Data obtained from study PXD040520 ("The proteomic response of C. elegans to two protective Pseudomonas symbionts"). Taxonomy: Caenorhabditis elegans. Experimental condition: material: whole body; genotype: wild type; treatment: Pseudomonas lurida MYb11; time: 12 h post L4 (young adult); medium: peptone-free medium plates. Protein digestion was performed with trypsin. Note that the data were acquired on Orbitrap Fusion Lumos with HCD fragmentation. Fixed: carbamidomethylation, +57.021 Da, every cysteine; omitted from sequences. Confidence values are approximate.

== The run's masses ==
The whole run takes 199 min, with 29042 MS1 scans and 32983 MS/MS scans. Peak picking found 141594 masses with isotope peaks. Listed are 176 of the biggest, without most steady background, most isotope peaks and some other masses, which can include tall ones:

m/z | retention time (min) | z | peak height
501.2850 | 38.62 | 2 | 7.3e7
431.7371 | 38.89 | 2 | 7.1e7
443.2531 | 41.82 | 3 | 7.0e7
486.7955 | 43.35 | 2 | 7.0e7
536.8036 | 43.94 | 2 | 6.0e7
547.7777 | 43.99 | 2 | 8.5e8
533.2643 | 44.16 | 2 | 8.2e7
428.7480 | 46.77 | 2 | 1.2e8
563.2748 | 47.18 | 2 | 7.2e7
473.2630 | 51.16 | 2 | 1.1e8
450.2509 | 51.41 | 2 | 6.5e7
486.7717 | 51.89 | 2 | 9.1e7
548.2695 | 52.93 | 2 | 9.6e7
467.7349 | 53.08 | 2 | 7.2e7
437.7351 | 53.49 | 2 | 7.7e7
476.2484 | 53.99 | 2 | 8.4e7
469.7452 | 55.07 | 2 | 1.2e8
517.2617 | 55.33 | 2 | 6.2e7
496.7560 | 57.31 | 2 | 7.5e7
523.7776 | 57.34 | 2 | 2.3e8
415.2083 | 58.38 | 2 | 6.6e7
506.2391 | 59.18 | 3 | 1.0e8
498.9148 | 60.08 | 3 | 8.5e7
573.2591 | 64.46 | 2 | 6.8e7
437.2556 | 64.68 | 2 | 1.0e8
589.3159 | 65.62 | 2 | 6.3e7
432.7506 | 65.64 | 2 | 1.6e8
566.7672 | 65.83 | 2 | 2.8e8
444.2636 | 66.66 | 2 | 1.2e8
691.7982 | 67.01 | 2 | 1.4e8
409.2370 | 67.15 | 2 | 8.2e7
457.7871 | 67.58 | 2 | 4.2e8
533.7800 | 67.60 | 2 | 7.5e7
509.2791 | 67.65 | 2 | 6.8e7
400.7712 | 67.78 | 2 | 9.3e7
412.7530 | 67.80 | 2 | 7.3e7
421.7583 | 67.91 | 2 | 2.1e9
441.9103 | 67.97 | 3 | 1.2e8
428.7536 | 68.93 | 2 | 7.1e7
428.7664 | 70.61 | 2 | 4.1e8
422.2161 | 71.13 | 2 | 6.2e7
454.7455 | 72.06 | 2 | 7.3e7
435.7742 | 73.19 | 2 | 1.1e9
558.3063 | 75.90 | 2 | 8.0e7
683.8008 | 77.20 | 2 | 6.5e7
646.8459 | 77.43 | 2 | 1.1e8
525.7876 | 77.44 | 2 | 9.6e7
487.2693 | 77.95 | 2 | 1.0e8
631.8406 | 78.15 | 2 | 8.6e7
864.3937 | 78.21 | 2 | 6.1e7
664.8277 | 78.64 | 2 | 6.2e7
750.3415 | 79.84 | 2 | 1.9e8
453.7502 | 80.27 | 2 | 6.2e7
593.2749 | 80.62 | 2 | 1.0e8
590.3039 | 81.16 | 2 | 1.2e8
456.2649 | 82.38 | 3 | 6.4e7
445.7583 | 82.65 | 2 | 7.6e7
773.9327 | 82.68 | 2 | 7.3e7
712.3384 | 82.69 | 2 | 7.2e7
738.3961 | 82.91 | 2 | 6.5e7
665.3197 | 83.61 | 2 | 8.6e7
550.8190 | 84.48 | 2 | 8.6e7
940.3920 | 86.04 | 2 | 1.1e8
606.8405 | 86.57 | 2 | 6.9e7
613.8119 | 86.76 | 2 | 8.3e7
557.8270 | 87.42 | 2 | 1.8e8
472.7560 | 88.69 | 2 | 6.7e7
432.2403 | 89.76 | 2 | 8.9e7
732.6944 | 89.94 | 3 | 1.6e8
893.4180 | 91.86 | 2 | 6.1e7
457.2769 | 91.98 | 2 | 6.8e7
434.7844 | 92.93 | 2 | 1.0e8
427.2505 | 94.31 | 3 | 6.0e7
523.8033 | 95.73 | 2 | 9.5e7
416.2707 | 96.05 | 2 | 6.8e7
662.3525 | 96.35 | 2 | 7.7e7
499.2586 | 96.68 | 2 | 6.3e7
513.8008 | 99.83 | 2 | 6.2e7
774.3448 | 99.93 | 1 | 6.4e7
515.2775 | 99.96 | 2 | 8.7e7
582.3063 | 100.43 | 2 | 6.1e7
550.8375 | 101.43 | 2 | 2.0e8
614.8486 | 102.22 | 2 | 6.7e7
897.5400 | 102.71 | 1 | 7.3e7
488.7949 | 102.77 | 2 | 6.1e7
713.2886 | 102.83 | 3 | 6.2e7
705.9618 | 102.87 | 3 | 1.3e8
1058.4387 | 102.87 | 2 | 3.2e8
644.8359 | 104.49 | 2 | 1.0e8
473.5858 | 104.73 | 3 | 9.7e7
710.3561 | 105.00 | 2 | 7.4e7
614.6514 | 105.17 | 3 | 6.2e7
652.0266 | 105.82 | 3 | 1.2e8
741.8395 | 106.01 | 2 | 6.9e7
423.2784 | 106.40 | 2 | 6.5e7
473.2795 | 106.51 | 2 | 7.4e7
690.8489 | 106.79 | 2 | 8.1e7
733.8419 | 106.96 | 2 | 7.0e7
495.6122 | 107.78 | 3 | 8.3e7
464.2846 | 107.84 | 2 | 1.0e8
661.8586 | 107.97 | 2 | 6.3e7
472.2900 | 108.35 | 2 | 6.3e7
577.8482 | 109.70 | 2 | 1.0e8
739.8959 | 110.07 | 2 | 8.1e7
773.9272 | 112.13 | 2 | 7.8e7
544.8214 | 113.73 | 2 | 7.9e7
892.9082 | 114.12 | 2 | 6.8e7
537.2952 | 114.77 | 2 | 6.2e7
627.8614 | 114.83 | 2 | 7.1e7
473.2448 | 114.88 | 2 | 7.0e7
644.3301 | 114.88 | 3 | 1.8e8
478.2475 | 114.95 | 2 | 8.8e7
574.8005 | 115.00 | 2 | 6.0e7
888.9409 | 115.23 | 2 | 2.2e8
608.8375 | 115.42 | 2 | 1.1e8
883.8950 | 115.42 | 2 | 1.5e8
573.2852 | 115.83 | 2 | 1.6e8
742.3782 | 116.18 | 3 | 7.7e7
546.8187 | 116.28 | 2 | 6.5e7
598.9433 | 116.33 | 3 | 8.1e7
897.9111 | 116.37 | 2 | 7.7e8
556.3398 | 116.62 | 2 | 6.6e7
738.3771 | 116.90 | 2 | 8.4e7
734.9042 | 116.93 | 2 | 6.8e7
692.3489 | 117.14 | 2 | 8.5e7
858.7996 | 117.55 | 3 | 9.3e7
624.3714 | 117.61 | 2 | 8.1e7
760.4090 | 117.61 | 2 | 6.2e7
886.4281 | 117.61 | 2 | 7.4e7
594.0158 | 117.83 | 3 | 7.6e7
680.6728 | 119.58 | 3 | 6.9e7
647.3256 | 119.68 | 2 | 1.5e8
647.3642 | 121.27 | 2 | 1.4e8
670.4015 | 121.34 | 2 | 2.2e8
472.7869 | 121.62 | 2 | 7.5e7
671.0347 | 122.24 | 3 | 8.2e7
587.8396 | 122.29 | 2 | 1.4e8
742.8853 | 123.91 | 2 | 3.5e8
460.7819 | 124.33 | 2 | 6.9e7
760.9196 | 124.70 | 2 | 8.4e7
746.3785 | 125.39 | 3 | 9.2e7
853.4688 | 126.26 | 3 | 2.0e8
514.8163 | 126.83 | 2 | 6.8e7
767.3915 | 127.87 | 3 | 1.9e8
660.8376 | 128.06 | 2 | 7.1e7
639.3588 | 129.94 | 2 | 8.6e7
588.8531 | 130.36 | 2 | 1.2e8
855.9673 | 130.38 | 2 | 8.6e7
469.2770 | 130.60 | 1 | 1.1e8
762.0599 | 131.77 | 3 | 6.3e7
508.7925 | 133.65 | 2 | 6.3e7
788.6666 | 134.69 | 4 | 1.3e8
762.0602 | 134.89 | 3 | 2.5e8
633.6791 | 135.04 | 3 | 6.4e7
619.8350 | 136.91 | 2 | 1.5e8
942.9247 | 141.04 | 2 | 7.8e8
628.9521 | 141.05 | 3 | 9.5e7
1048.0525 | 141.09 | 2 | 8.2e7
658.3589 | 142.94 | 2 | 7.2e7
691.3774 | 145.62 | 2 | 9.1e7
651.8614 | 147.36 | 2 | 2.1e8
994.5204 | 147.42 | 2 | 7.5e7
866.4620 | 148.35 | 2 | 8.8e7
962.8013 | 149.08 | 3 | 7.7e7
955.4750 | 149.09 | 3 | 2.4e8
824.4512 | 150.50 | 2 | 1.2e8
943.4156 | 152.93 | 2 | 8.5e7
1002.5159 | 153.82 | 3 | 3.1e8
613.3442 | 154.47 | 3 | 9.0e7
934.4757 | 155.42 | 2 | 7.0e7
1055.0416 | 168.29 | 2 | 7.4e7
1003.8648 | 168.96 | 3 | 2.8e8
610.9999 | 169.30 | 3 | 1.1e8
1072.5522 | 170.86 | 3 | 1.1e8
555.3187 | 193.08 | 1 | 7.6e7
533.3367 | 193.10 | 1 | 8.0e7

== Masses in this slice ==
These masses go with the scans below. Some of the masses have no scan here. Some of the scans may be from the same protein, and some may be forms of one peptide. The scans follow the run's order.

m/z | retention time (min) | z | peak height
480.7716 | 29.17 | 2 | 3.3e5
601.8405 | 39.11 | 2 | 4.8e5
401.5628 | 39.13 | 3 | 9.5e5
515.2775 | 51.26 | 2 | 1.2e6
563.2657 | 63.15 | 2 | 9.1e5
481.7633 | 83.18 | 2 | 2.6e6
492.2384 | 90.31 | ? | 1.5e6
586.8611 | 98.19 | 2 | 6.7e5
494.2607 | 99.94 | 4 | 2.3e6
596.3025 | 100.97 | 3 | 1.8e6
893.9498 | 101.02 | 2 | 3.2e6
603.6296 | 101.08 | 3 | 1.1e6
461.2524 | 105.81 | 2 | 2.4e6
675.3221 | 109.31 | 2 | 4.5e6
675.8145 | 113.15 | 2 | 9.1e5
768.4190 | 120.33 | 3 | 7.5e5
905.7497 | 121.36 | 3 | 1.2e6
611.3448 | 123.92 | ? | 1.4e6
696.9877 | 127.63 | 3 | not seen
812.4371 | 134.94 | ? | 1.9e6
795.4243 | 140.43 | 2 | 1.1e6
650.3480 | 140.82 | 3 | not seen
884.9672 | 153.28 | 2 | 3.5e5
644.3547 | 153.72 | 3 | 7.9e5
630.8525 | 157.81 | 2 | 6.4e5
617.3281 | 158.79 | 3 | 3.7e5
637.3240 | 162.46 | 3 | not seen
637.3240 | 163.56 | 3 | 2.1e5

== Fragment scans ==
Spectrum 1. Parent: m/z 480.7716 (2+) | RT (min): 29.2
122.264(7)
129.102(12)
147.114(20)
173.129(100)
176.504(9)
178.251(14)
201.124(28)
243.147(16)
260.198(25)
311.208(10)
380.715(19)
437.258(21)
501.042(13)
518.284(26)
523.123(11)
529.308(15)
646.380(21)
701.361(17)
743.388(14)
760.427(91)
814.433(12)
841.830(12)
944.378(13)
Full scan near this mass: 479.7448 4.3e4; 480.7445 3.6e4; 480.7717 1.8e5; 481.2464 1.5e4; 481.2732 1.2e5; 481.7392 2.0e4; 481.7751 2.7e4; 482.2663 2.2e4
Annotation: 129.102 (y_1-H2O+), 147.114 (y_1+), 173.129 (a_2+), 201.124 (b_2+), 243.147 (internal NK), 260.198 (y_2+), 380.715 (y_6++), 437.258 (y_7++), 518.284 (y_4+), 646.380 (y_5+), 760.427 (y_6+), 814.433 (b_7+)
Candidate: SINKEELK
Certainty: 99%
Could also be: none found

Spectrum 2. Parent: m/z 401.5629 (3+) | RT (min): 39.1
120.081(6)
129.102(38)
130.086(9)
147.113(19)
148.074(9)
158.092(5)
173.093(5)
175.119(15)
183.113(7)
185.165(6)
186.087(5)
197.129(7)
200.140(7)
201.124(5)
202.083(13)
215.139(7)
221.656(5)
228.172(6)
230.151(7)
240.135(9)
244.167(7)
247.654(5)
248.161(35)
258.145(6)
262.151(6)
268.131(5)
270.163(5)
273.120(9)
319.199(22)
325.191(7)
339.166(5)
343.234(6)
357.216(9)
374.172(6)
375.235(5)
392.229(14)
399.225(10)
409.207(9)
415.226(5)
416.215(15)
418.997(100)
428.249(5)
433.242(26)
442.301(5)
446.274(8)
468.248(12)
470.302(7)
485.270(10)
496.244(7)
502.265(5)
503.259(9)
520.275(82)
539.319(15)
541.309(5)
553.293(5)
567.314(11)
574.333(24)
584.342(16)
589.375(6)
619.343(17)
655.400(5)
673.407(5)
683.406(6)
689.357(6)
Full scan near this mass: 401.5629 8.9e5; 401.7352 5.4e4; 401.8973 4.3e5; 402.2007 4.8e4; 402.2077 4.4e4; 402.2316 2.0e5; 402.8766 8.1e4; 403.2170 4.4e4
Annotation: 129.102 (y_1-H2O+), 130.086 (y_1-NH3+), 147.113 (y_1+), 228.172 (b_2+), 230.151 (y_2-H2O+), 248.161 (y_2+), 273.120 (internal SNA), 319.199 (y_3+), 357.216 (b_3+), 374.172 (internal SNAT), 416.215 (y_4-NH3+), 433.242 (y_4+), 442.301 (a_4+), 470.302 (b_4+), 485.270 (internal KEIN), 502.265 (y_5-H2O+), 520.275 (y_5+), 567.314 (b_5-NH3+), 584.342 (b_5+), 619.343 (y_6+), 683.406 (b_6+)
Candidate: VKEINVSNATK
Certainty: 99%
Could also be: none found

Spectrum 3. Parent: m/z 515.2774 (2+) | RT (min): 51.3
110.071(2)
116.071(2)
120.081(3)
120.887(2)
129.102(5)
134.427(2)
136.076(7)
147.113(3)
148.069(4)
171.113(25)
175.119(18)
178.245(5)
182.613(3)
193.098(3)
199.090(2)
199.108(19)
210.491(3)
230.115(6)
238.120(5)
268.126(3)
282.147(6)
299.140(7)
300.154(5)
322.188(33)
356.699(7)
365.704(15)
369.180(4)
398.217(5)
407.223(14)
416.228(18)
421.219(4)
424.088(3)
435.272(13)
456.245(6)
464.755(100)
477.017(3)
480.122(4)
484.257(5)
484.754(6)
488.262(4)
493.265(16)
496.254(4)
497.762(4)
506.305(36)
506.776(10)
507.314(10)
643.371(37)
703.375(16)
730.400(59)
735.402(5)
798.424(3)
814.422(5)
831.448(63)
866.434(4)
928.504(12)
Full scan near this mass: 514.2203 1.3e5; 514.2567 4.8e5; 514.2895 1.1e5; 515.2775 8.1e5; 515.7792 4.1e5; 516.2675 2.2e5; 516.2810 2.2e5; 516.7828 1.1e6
Annotation: 110.071 (imm. H), 120.081 (imm. F), 171.113 (a_2+), 175.119 (y_1+), 199.108 (b_2+), 282.147 (b_3-H2O+), 300.154 (b_3+), 322.188 (y_2+), 356.699 (y_6-H2O++), 365.704 (y_6++), 369.180 (b_4-H2O+), 407.223 (y_7-H2O++), 416.228 (y_7++), 435.272 (y_3+), 456.245 (y_8-NH3++), 464.755 (y_8++), 506.305 (y_4+), 643.371 (y_5+), 730.400 (y_6+), 814.422 (y_7-NH3+), 831.448 (y_7+), 928.504 (y_8+)
Candidate: TPTSHAIFR
Certainty: 99%
Could also be: none found

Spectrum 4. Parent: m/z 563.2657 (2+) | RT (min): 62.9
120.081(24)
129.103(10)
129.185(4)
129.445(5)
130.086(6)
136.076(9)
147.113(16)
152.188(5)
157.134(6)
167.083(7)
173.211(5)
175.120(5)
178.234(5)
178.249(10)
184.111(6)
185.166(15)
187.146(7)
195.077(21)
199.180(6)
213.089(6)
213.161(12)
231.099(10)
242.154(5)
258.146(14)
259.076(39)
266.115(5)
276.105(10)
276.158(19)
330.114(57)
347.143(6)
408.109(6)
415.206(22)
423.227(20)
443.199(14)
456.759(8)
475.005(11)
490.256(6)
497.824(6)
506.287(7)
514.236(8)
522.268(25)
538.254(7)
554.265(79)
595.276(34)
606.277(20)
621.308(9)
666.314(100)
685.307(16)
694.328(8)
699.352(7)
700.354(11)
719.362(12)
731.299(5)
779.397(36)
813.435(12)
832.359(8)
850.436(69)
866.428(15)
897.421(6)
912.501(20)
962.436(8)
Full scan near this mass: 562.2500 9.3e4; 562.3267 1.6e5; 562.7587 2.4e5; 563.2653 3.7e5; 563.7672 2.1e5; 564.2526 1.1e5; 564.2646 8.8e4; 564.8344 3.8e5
Annotation: 120.081 (imm. F), 129.103 (y_1-H2O+), 130.086 (y_1-NH3+), 147.113 (y_1+), 258.146 (y_2-H2O+), 259.076 (b_2-NH3+), 276.105 (b_2+), 276.158 (y_2+), 330.114 (b_3-NH3+), 347.143 (b_3+), 423.227 (y_3+), 443.199 (b_4-NH3+), 514.236 (b_5-NH3+), 538.254 (y_4+), 554.265 (precursor-H2O++), 595.276 (y_5+), 666.314 (y_6+), 685.307 (b_7-H2O+), 779.397 (y_7+), 850.436 (y_8+)
Candidate: QM(ox)AIAGDFEK
Certainty: 99%
Could also be: none found

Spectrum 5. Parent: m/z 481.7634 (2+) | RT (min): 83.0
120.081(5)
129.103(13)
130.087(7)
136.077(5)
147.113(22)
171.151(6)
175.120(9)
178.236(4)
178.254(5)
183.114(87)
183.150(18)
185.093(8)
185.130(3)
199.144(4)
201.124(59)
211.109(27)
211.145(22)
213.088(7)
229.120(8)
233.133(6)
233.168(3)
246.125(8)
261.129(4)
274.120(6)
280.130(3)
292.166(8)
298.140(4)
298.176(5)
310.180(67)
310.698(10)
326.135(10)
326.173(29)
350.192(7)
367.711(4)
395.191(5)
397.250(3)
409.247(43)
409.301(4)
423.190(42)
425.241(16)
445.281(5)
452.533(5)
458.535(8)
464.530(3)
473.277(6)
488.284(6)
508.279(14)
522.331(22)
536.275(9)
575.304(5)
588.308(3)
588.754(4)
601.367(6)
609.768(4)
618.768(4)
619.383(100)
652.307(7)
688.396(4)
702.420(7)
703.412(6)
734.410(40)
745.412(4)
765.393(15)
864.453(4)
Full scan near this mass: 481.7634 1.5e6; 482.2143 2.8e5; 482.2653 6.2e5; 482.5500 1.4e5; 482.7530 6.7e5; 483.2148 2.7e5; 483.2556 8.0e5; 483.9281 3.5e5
Annotation: 129.103 (y_1-H2O+), 130.087 (y_1-NH3+), 136.077 (imm. Y), 147.113 (y_1+), 183.150 (internal PL-CO), 185.093 (internal DP-CO), 201.124 (a_2+), 211.109 (b_2-H2O+), 211.145 (internal PL), 213.088 (internal DP), 229.120 (b_2+), 292.166 (y_2-H2O+), 310.180 (y_2+), 326.135 (b_3-H2O+), 326.173 (internal DPL), 367.711 (y_6++), 409.247 (y_3+), 423.190 (b_4-H2O+), 425.241 (internal VDPL), 473.277 (internal PLVY), 522.331 (y_4+), 536.275 (b_5-H2O+), 619.383 (y_5+), 734.410 (y_6+)
Candidate: EVDPLVYK
Certainty: 99%
Could also be: none found

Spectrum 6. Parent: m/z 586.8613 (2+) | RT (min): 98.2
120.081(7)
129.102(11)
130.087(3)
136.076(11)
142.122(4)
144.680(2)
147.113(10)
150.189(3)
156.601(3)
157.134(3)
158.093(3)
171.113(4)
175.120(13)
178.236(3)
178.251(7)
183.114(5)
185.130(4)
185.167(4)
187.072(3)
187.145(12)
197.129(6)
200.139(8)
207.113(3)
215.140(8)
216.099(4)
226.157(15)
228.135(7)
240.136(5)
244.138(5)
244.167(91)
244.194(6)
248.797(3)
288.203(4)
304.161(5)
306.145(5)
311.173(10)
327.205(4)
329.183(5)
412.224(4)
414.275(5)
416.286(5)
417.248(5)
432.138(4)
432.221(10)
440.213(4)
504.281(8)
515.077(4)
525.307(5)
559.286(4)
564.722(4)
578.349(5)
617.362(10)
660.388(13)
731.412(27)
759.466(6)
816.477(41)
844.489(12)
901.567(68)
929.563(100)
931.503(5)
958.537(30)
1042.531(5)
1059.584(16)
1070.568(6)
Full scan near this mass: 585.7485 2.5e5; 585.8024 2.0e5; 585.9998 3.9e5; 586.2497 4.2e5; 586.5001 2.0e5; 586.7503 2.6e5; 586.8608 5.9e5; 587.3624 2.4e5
Annotation: 120.081 (imm. F), 129.102 (y_1-H2O+), 130.087 (y_1-NH3+), 147.113 (y_1+), 226.157 (y_2-H2O+), 244.167 (y_2+), 414.275 (y_4+), 578.349 (precursor-NH3++), 660.388 (b_6+), 759.466 (b_7+), 816.477 (b_8+), 901.567 (a_9+), 929.563 (b_9+)
Candidate: RGTVVFVGLPK
Certainty: 99%
Could also be: none found

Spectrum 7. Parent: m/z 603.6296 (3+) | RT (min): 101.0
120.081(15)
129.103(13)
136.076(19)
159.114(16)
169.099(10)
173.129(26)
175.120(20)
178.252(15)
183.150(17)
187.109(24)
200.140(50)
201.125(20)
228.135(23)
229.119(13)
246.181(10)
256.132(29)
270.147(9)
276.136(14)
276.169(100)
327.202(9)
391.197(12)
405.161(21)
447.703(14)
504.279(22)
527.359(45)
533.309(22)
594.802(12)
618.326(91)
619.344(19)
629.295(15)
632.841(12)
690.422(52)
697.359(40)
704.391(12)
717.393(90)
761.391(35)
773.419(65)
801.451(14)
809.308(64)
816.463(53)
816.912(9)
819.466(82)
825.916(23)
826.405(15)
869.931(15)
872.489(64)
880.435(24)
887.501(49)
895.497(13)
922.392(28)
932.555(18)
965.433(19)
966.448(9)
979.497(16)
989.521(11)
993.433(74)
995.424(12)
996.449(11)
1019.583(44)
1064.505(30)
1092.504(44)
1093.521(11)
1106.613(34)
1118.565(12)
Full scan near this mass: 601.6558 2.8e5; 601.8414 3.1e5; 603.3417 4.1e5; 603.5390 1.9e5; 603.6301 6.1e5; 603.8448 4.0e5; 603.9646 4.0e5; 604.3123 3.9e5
Annotation: 175.120 (y_1+), 200.140 (internal NL-CO), 201.125 (internal LD-CO), 228.135 (internal NL), 229.119 (internal LD), 276.169 (y_2+), 391.197 (y_3+), 504.279 (y_4+), 618.326 (y_5+), 697.359 (y_12++), 717.393 (y_6+), 761.391 (y_13++), 809.308 (b_7+), 816.463 (y_7+), 816.912 (y_14-H2O++), 825.916 (y_14++), 887.501 (y_8+), 922.392 (b_8+), 965.433 (a_9+), 993.433 (b_9+), 1064.505 (a_10+), 1092.504 (b_10+)
Candidate: ASEQENQLAVVNLDTR, carrying a sodium ion in place of a proton (+21.982 Da) at an undetermined site
Certainty: 90%
Could also be: none found

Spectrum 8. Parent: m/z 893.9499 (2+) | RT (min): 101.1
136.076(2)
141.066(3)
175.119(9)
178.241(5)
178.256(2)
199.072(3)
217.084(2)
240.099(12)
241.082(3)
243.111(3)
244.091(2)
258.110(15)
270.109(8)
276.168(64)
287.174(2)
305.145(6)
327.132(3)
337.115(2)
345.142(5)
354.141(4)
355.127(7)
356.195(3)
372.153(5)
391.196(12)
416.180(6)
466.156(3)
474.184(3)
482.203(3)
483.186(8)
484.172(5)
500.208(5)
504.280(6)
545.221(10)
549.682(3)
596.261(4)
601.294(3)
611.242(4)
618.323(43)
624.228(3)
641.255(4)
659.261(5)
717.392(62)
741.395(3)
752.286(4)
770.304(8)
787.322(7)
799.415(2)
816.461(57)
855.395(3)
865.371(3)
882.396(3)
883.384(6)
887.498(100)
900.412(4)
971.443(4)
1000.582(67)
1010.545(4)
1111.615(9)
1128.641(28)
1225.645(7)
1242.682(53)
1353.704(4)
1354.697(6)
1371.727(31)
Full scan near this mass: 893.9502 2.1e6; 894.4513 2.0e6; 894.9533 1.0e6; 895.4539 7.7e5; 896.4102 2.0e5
Compared with scan 7, the neutral mass is about 21.98 Da lighter. Shared peaks include that scan's y_1+, y_2+, y_3+, y_4+, y_5+, y_6+, y_7+ and y_8+. Moved by the same mass: scan 7's b_7+ to 787.322, b_8+ to 900.412, b_9+ to 971.443.
Annotation: 141.066 (b_2-H2O+), 175.119 (y_1+), 199.072 (internal SE-H2O), 217.084 (internal SE), 240.099 (internal EQ-H2O), 243.111 (internal NQ), 244.091 (internal EN), 258.110 (internal EQ), 270.109 (b_3-H2O+), 276.168 (y_2+), 327.132 (internal SEQ-H2O), 345.142 (internal SEQ), 354.141 (internal QEN-H2O), 356.195 (internal NQL), 372.153 (internal QEN), 391.196 (y_3+), 416.180 (b_4+), 474.184 (internal SEQE), 500.208 (internal QENQ), 504.280 (y_4+), 545.221 (b_5+), 601.294 (y_5-NH3+), 618.323 (y_5+), 641.255 (b_6-H2O+), 659.261 (b_6+), 717.392 (y_6+), 741.395 (y_13-H2O++), 770.304 (b_7-NH3+), 787.322 (b_7+), 816.461 (y_7+), 882.396 (b_8-H2O+), 883.384 (b_8-NH3+), 887.498 (y_8+), 900.412 (b_8+), 971.443 (b_9+), 1000.582 (y_9+), 1111.615 (y_10-NH3+), 1128.641 (y_10+), 1225.645 (y_11-NH3+), 1242.682 (y_11+), 1353.704 (y_12-H2O+), 1354.697 (y_12-NH3+), 1371.727 (y_12+)
Candidate: ASEQENQLAVVNLDTR
Certainty: 99%
Could also be: none found

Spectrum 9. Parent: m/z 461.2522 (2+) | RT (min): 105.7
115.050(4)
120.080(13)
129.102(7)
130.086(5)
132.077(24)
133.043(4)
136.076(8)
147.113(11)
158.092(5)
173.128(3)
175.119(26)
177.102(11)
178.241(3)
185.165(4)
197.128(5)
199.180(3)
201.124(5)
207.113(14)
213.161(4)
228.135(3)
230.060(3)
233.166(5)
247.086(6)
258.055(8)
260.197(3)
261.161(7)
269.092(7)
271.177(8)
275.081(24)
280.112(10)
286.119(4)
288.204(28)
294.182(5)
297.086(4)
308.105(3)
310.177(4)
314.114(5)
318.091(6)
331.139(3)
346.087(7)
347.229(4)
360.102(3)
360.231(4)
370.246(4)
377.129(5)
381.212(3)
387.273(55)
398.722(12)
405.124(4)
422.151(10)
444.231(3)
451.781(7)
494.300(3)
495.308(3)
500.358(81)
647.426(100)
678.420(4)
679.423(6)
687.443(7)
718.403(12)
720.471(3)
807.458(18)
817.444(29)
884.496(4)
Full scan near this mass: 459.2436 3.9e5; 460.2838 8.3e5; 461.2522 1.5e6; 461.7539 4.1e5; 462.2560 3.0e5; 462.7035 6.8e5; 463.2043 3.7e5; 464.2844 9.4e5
Annotation: 120.080 (imm. F), 133.043 (imm. C(cam)), 158.092 (y_1-NH3+), 175.119 (y_1+), 185.165 (internal LV-CO), 213.161 (internal LV), 233.166 (internal FL-CO), 247.086 (a_2+), 258.055 (b_2-NH3+), 261.161 (internal FL), 271.177 (y_2-NH3+), 275.081 (b_2+), 280.112 (internal CF-CO), 288.204 (y_2+), 308.105 (internal CF), 360.231 (internal FLV), 370.246 (y_3-NH3+), 387.273 (y_3+), 405.124 (b_3-NH3+), 422.151 (b_3+), 500.358 (y_4+), 647.426 (y_5+), 807.458 (y_6+)
Candidate: NCFLVLR
Certainty: 99%
Could also be: none found

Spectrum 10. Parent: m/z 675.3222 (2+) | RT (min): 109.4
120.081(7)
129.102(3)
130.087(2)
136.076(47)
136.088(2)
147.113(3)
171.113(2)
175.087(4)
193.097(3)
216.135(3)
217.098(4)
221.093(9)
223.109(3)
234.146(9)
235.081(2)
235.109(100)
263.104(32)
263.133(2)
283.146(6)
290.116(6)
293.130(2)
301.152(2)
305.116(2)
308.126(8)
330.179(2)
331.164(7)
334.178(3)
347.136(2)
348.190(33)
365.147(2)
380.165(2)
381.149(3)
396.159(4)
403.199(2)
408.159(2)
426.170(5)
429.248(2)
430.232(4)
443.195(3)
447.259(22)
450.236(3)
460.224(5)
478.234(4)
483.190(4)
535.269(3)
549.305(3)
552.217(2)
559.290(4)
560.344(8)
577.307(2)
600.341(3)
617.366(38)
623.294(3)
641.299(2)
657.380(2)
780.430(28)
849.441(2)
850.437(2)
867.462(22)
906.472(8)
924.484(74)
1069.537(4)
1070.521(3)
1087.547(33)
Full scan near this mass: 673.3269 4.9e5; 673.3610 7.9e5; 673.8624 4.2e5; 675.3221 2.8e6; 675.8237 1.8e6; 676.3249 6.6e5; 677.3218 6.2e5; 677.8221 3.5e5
Annotation: 120.081 (imm. F), 129.102 (y_1-H2O+), 130.087 (y_1-NH3+), 136.076 (imm. Y), 147.113 (y_1+), 171.113 (internal GL), 193.097 (internal YG-CO), 216.135 (y_2-H2O+), 221.093 (internal YG), 234.146 (y_2+), 235.109 (a_2+), 263.104 (b_2+), 290.116 (internal YGS-H2O), 301.152 (internal VNS), 308.126 (internal YGS), 330.179 (y_3-H2O+), 331.164 (y_3-NH3+), 334.178 (internal YGL), 348.190 (y_3+), 365.147 (internal GSYG), 408.159 (b_3-H2O+), 426.170 (b_3+), 429.248 (y_4-H2O+), 430.232 (y_4-NH3+), 447.259 (y_4+), 483.190 (b_4+), 535.269 (y_10-H2O++), 552.217 (b_5-H2O+), 560.344 (y_5+), 600.341 (y_6-NH3+), 617.366 (y_6+), 780.430 (y_7+), 850.437 (y_8-NH3+), 867.462 (y_8+), 906.472 (y_9-H2O+), 924.484 (y_9+), 1069.537 (y_10-H2O+), 1070.521 (y_10-NH3+), 1087.547 (y_10+)
Candidate: DFYGSYGLVNSK
Certainty: 99%
Could also be: none found

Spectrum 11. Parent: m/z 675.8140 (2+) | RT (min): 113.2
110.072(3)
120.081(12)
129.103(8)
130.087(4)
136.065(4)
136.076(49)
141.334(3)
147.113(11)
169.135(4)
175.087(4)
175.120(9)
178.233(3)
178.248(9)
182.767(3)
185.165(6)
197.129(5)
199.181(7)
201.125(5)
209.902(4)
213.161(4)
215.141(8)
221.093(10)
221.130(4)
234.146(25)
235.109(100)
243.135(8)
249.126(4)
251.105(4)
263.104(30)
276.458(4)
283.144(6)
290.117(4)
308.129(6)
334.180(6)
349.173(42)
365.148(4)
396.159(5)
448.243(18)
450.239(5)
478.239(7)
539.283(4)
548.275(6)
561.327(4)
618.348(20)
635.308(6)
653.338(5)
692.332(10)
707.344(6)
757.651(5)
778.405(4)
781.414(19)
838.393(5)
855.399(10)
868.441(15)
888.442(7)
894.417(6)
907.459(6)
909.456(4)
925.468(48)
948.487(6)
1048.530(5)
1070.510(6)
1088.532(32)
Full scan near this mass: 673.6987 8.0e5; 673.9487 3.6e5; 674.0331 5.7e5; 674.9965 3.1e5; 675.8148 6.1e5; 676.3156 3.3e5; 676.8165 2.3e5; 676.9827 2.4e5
Against scan 10, the neutral mass is about 0.98 Da heavier. Recurring here: scan 10's b_2+, y_1+ and y_2+. Moved by the same mass: that scan's y_3+ to 349.173, y_4+ to 448.243, y_5+ to 561.327, y_6+ to 618.348, y_7+ to 781.414.
Annotation: 120.081 (imm. F), 129.103 (y_1-H2O+), 130.087 (y_1-NH3+), 136.076 (imm. Y), 147.113 (y_1+), 185.165 (internal LV-CO), 213.161 (internal LV), 221.093 (internal YG), 234.146 (y_2+), 235.109 (a_2+), 251.105 (internal SY), 263.104 (b_2+), 334.180 (internal YGL), 349.173 (y_3+), 365.148 (internal GSYG), 448.243 (y_4+), 561.327 (y_5+), 618.348 (y_6+), 781.414 (y_7+), 868.441 (y_8+), 907.459 (y_9-H2O+), 925.468 (y_9+), 1088.532 (y_10+)
Candidate: DFYGSYGLVN(deam)SK
Certainty: 99%
Could also be: none found

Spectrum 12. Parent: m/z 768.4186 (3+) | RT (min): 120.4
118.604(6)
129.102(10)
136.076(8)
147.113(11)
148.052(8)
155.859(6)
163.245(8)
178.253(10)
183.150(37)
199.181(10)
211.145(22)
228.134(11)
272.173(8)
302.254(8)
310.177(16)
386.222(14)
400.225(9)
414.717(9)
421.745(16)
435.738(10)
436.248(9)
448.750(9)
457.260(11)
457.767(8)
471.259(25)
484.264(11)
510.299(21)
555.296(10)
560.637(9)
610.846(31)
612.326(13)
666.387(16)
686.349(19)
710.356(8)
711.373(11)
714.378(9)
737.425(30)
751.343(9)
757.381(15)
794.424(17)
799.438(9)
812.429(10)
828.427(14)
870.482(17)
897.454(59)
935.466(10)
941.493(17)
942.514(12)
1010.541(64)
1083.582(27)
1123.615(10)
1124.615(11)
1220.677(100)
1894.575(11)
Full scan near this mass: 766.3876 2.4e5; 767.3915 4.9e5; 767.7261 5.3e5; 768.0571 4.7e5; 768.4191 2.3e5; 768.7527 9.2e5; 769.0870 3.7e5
Annotation: 129.102 (y_1-H2O+), 136.076 (imm. Y), 147.113 (y_1+), 183.150 (internal PI-CO), 211.145 (internal PI), 228.134 (b_2+), 310.177 (y_2+), 400.225 (b_7++), 435.738 (b_8++), 471.259 (b_4+), 484.264 (internal PILC), 510.299 (y_4+), 555.296 (internal PILCA), 610.846 (y_11++), 666.387 (y_6+), 686.349 (b_6+), 737.425 (y_7+), 799.438 (b_7+), 870.482 (b_8+), 897.454 (y_8+), 941.493 (b_9+), 1010.541 (y_9+), 1083.582 (b_11+), 1123.615 (y_10+), 1124.615 (y_10+ isotope), 1220.677 (y_11+)
Candidate: INKDTNLAAAAPILCAGVTVYK
Certainty: 99%
Could also be: none found

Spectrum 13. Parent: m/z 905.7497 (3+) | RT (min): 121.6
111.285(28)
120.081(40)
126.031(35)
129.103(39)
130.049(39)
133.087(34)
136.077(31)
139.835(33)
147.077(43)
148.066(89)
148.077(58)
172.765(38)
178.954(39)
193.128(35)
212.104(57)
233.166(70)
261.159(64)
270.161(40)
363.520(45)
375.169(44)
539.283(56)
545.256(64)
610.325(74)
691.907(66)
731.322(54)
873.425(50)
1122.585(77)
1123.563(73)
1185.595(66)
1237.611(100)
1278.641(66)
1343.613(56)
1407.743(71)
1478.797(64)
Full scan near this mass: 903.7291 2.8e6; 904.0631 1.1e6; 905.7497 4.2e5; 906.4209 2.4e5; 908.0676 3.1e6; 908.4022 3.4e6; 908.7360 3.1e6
Annotation: -
Candidate: unknown

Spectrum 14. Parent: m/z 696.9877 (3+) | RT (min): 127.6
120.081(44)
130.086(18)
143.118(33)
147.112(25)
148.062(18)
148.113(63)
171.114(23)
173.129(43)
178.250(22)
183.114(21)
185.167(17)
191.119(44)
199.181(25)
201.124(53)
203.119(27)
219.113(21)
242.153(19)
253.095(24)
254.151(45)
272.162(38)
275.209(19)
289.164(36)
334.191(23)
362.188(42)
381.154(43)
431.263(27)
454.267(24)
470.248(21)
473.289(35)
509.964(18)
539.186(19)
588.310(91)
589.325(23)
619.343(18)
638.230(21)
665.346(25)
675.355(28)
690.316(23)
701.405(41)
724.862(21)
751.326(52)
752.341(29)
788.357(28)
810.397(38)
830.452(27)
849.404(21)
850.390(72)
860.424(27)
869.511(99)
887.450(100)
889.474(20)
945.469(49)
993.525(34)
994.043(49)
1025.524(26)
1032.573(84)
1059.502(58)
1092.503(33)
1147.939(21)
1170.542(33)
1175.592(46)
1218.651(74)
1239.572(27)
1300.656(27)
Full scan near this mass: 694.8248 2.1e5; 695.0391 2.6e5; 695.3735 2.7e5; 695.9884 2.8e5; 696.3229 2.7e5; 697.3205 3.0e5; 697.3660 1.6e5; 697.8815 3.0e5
Annotation: 120.081 (imm. F), 242.153 (internal AIG), 253.095 (b_2+), 289.164 (y_3+), 381.154 (b_3+), 470.248 (internal PCIV), 473.289 (y_5+), 539.186 (internal FM(ox)DE), 588.310 (y_6+), 638.230 (b_5+), 701.405 (y_7+), 751.326 (b_6+), 830.452 (y_8+), 850.390 (b_7+), 945.469 (y_9+), 1092.503 (y_10+), 1239.572 (y_11+)
Candidate: DHQPCIVFM(ox)DEIDAIGGR
Certainty: 99%
Could also be: none found

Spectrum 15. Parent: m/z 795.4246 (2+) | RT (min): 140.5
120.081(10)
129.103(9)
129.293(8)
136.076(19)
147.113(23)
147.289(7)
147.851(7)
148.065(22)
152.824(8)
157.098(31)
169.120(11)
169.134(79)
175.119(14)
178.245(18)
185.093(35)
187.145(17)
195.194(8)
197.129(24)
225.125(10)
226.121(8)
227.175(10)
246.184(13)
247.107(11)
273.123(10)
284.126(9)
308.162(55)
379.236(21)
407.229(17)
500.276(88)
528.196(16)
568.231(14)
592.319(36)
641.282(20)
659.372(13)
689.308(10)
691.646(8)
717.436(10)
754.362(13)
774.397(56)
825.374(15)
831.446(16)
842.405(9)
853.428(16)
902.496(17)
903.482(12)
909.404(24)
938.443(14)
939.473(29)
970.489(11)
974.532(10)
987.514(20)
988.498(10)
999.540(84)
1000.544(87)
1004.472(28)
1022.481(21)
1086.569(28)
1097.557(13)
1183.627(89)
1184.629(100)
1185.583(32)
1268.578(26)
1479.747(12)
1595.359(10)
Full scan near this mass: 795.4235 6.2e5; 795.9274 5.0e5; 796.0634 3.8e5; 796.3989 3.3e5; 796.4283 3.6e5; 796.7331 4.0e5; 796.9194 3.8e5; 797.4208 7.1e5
Annotation: 129.103 (y_1-H2O+), 147.113 (y_1+), 246.184 (y_2+), 284.126 (internal PAD), 308.162 (b_3+), 379.236 (a_4+), 407.229 (b_4+), 500.276 (y_9++), 528.196 (internal PADDE), 592.319 (y_11++), 641.282 (internal PADDEI), 831.446 (y_7+), 902.496 (y_8+), 999.540 (y_9+), 1000.544 (y_9+ isotope), 1086.569 (y_10+), 1183.627 (y_11+), 1184.629 (y_11+ isotope)
Candidate: (pyro)-QVPVPSPADDEILVK
Certainty: 99%
Could also be: none found

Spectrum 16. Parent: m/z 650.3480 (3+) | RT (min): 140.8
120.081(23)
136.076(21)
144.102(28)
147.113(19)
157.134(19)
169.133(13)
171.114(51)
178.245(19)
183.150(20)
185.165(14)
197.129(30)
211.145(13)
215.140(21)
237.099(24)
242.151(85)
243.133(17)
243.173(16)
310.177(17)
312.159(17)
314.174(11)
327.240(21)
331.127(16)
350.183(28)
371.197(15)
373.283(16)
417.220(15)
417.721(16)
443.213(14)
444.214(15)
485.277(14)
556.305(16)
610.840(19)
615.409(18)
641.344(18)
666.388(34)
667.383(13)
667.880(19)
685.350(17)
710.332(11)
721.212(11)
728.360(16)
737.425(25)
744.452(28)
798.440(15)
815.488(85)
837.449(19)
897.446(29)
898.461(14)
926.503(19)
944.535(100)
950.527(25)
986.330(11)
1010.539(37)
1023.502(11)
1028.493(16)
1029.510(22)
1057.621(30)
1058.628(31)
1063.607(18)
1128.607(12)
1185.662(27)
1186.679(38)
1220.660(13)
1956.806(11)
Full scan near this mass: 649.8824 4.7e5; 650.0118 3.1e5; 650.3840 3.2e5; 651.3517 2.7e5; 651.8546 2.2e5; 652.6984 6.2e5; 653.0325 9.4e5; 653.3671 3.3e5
Annotation: 136.076 (imm. Y), 147.113 (y_1+), 310.177 (y_2+), 331.127 (b_3+), 444.214 (b_4+), 610.840 (y_11++), 666.388 (y_6+), 728.360 (b_8+), 737.425 (y_7+), 897.446 (y_8+), 1010.539 (y_9+), 1220.660 (y_11+)
Candidate: DTNLAAAAPILCAGVTVYK with an M+1 precursor
Certainty: 99%
Could also be: none found

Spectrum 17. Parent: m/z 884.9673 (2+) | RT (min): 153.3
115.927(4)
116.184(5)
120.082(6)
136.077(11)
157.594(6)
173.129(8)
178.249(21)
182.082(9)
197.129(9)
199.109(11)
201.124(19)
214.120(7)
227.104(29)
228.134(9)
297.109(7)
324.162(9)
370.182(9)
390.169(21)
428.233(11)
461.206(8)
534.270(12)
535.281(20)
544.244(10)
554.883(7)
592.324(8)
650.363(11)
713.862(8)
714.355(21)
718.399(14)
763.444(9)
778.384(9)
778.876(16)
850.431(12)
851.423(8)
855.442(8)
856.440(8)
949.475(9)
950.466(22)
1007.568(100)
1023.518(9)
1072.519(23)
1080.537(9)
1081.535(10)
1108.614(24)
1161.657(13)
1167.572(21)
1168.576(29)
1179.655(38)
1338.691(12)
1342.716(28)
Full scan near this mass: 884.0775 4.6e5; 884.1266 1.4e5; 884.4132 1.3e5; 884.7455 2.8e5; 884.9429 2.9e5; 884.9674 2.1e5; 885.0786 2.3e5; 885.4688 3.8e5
Annotation: 120.082 (imm. F), 136.077 (imm. Y), 173.129 (a_2+), 201.124 (b_2+), 390.169 (internal PEY), 461.206 (internal PEYA), 650.363 (y_5+), 763.444 (y_6+), 1007.568 (y_8+), 1108.614 (y_9+), 1161.657 (y_10-H2O+), 1179.655 (y_10+), 1342.716 (y_11+)
Candidate: SLPEYATPFIQFVTR
Certainty: 99%
Could also be: none found

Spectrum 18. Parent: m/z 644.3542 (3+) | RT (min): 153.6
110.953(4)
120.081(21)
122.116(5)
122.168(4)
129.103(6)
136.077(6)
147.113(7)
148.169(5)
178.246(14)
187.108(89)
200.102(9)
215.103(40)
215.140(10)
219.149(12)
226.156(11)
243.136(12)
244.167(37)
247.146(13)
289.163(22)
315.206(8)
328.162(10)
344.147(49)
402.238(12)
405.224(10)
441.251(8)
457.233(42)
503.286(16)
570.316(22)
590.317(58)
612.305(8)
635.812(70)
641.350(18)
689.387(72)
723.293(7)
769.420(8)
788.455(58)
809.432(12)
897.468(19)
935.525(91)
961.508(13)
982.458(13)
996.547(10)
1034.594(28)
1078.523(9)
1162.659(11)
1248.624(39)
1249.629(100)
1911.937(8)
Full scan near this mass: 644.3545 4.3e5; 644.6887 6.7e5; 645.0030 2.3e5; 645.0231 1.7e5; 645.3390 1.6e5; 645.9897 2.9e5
Annotation: 120.081 (imm. F), 129.103 (y_1-H2O+), 147.113 (y_1+), 187.108 (a_2+), 215.103 (b_2+), 215.140 (internal EL-CO), 219.149 (internal VF-CO), 226.156 (y_2-H2O+), 243.136 (internal EL), 244.167 (y_2+), 247.146 (internal VF), 315.206 (y_3+), 328.162 (internal AQQ), 344.147 (b_3+), 402.238 (y_4+), 441.251 (internal LAQQ), 457.233 (b_4+), 503.286 (y_5+), 570.316 (b_5+), 590.317 (y_6+), 641.350 (b_6+), 689.387 (y_7+), 769.420 (b_7+), 788.455 (y_8+), 897.468 (b_8+), 935.525 (y_9+), 996.547 (b_9+), 1034.594 (y_10+), 1162.659 (y_11+)
Candidate: DVELLAQQVFVVSTSAPK
Certainty: 99%
Could also be: none found

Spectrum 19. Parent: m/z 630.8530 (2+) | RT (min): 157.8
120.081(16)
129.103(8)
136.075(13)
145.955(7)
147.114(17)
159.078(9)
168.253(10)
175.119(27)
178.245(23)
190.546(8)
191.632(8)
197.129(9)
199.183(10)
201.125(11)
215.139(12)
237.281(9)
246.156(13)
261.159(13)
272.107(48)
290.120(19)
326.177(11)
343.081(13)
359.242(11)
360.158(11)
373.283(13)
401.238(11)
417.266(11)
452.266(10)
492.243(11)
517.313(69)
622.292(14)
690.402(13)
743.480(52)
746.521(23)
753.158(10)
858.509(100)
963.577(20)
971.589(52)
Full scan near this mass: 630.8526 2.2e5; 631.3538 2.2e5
Annotation: 159.078 (b_2+), 175.119 (y_1+), 197.129 (internal LT-H2O), 215.139 (internal LT), 246.156 (y_2+), 272.107 (b_3-H2O+), 290.120 (b_3+), 360.158 (internal MLD), 517.313 (y_5+), 743.480 (y_7+), 858.509 (y_8+), 971.589 (y_9+)
Candidate: ASMLDLLTAVAR
Certainty: 99%
Could also be: none found

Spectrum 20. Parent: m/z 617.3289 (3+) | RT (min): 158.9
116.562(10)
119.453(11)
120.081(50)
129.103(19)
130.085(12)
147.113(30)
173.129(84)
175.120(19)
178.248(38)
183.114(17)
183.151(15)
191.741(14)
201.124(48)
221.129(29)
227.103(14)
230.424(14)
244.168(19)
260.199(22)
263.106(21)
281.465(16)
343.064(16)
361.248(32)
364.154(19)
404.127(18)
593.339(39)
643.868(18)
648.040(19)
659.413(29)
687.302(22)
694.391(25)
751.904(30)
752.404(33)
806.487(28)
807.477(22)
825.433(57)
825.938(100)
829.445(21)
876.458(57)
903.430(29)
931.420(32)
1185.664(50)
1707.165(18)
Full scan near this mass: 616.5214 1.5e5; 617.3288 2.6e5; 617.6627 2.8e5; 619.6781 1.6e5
Annotation: -
Candidate: no peptide assigned

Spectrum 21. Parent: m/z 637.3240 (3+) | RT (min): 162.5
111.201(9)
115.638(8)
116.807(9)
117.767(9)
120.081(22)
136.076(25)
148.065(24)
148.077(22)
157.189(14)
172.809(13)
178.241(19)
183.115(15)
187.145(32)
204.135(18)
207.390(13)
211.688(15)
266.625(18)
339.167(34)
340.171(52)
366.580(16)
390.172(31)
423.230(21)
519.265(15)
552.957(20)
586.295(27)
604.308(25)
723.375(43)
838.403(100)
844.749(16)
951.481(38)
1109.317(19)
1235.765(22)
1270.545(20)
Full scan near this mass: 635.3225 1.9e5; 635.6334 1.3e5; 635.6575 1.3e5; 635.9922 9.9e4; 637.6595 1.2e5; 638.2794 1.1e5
Annotation: 120.081 (imm. F), 187.145 (a_2+), 204.135 (y_2+), 390.172 (internal LM(ox)E), 586.295 (b_5-H2O+), 604.308 (b_5+), 723.375 (y_7+), 838.403 (y_8+), 951.481 (y_9+)
Candidate: TLM(ox)ELLNQLDGFDSLGK
Certainty: 90%
Could also be: none found

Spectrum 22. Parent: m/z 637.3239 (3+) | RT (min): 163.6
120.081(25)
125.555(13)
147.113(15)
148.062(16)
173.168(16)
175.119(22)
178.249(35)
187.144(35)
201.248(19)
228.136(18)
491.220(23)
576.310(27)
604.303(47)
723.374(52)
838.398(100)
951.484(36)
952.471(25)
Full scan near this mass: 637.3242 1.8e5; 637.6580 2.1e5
The same precursor as scan 21. Shared peaks include scan 21's b_5+, y_7+, y_8+ and y_9+.
Annotation: 120.081 (imm. F), 147.113 (y_1+), 187.144 (a_2+), 228.136 (internal LN), 491.220 (b_4+), 576.310 (a_5+), 604.303 (b_5+), 723.374 (y_7+), 838.398 (y_8+), 951.484 (y_9+)
Candidate: TLM(ox)ELLNQLDGFDSLGK
Certainty: 90%
Could also be: none found

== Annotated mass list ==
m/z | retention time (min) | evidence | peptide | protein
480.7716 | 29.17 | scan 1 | SINKEELK | rpt-4
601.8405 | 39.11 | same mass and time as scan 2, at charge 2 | VKEINVSNATK | dars-1
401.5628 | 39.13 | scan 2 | VKEINVSNATK | dars-1
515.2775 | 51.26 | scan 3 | TPTSHAIFR | dars-1
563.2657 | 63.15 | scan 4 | QM(ox)AIAGDFEK | dars-1
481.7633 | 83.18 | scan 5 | EVDPLVYK | rpt-4
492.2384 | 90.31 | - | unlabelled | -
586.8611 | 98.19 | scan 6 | RGTVVFVGLPK | adh-1 (or a close relative)
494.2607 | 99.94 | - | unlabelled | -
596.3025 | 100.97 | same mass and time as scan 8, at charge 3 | ASEQENQLAVVNLDTR | dars-1
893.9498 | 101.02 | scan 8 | ASEQENQLAVVNLDTR | dars-1
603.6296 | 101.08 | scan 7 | ASEQENQLAVVNLDTR and a sodium ion in place of a proton (+21.982 Da), position not fixed by the fragments | dars-1
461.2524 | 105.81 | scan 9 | NCFLVLR | dars-1
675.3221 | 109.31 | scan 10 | DFYGSYGLVNSK | dars-1
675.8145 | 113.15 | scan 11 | DFYGSYGLVN(deam)SK | dars-1
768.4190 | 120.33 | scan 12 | INKDTNLAAAAPILCAGVTVYK | adh-1
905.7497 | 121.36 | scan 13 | unlabelled | -
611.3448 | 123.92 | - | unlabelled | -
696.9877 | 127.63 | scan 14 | DHQPCIVFM(ox)DEIDAIGGR | rpt-4
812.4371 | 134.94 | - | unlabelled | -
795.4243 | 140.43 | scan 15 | (pyro)-QVPVPSPADDEILVK | adh-1
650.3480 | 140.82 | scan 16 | DTNLAAAAPILCAGVTVYK with an M+1 precursor | adh-1
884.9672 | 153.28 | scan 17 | SLPEYATPFIQFVTR | npp-3
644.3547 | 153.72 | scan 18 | DVELLAQQVFVVSTSAPK | dars-1
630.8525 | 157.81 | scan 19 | ASMLDLLTAVAR | npp-3
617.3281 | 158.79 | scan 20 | unlabelled | -
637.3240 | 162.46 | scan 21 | TLM(ox)ELLNQLDGFDSLGK | rpt-4
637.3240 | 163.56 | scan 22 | TLM(ox)ELLNQLDGFDSLGK | rpt-4

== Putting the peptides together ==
- Scans 1, 5, 14, 21 and 22: 4 peptides of Probable 26S proteasome regulatory subunit 10B (rpt-4, O17071). These scans cover residues 103-110, 131-138, 241-258 and 273-289 of its 406 residues.
- Scans 2, 3, 4, 7, 8, 9, 10, 11 and 18: 7 peptides of Aspartate--tRNA ligase, cytoplasmic (dars-1, Q03577). These scans cover residues 51-62, 72-82, 99-105, 158-175, 194-209, 219-227 and 285-294 of its 531 residues.
- Scans 6, 12, 15 and 16: 4 peptides of Alcohol dehydrogenase 1 (adh-1, Q17334). These scans cover residues 25-39, 142-163 and 264-274 of its 349 residues. 1 of the peptides could also come from a close relative.
- Scans 17 and 19: 2 peptides of Nuclear Pore complex Protein (npp-3, Q21436). These scans cover residues 643-654 and 715-729 of its 1696 residues.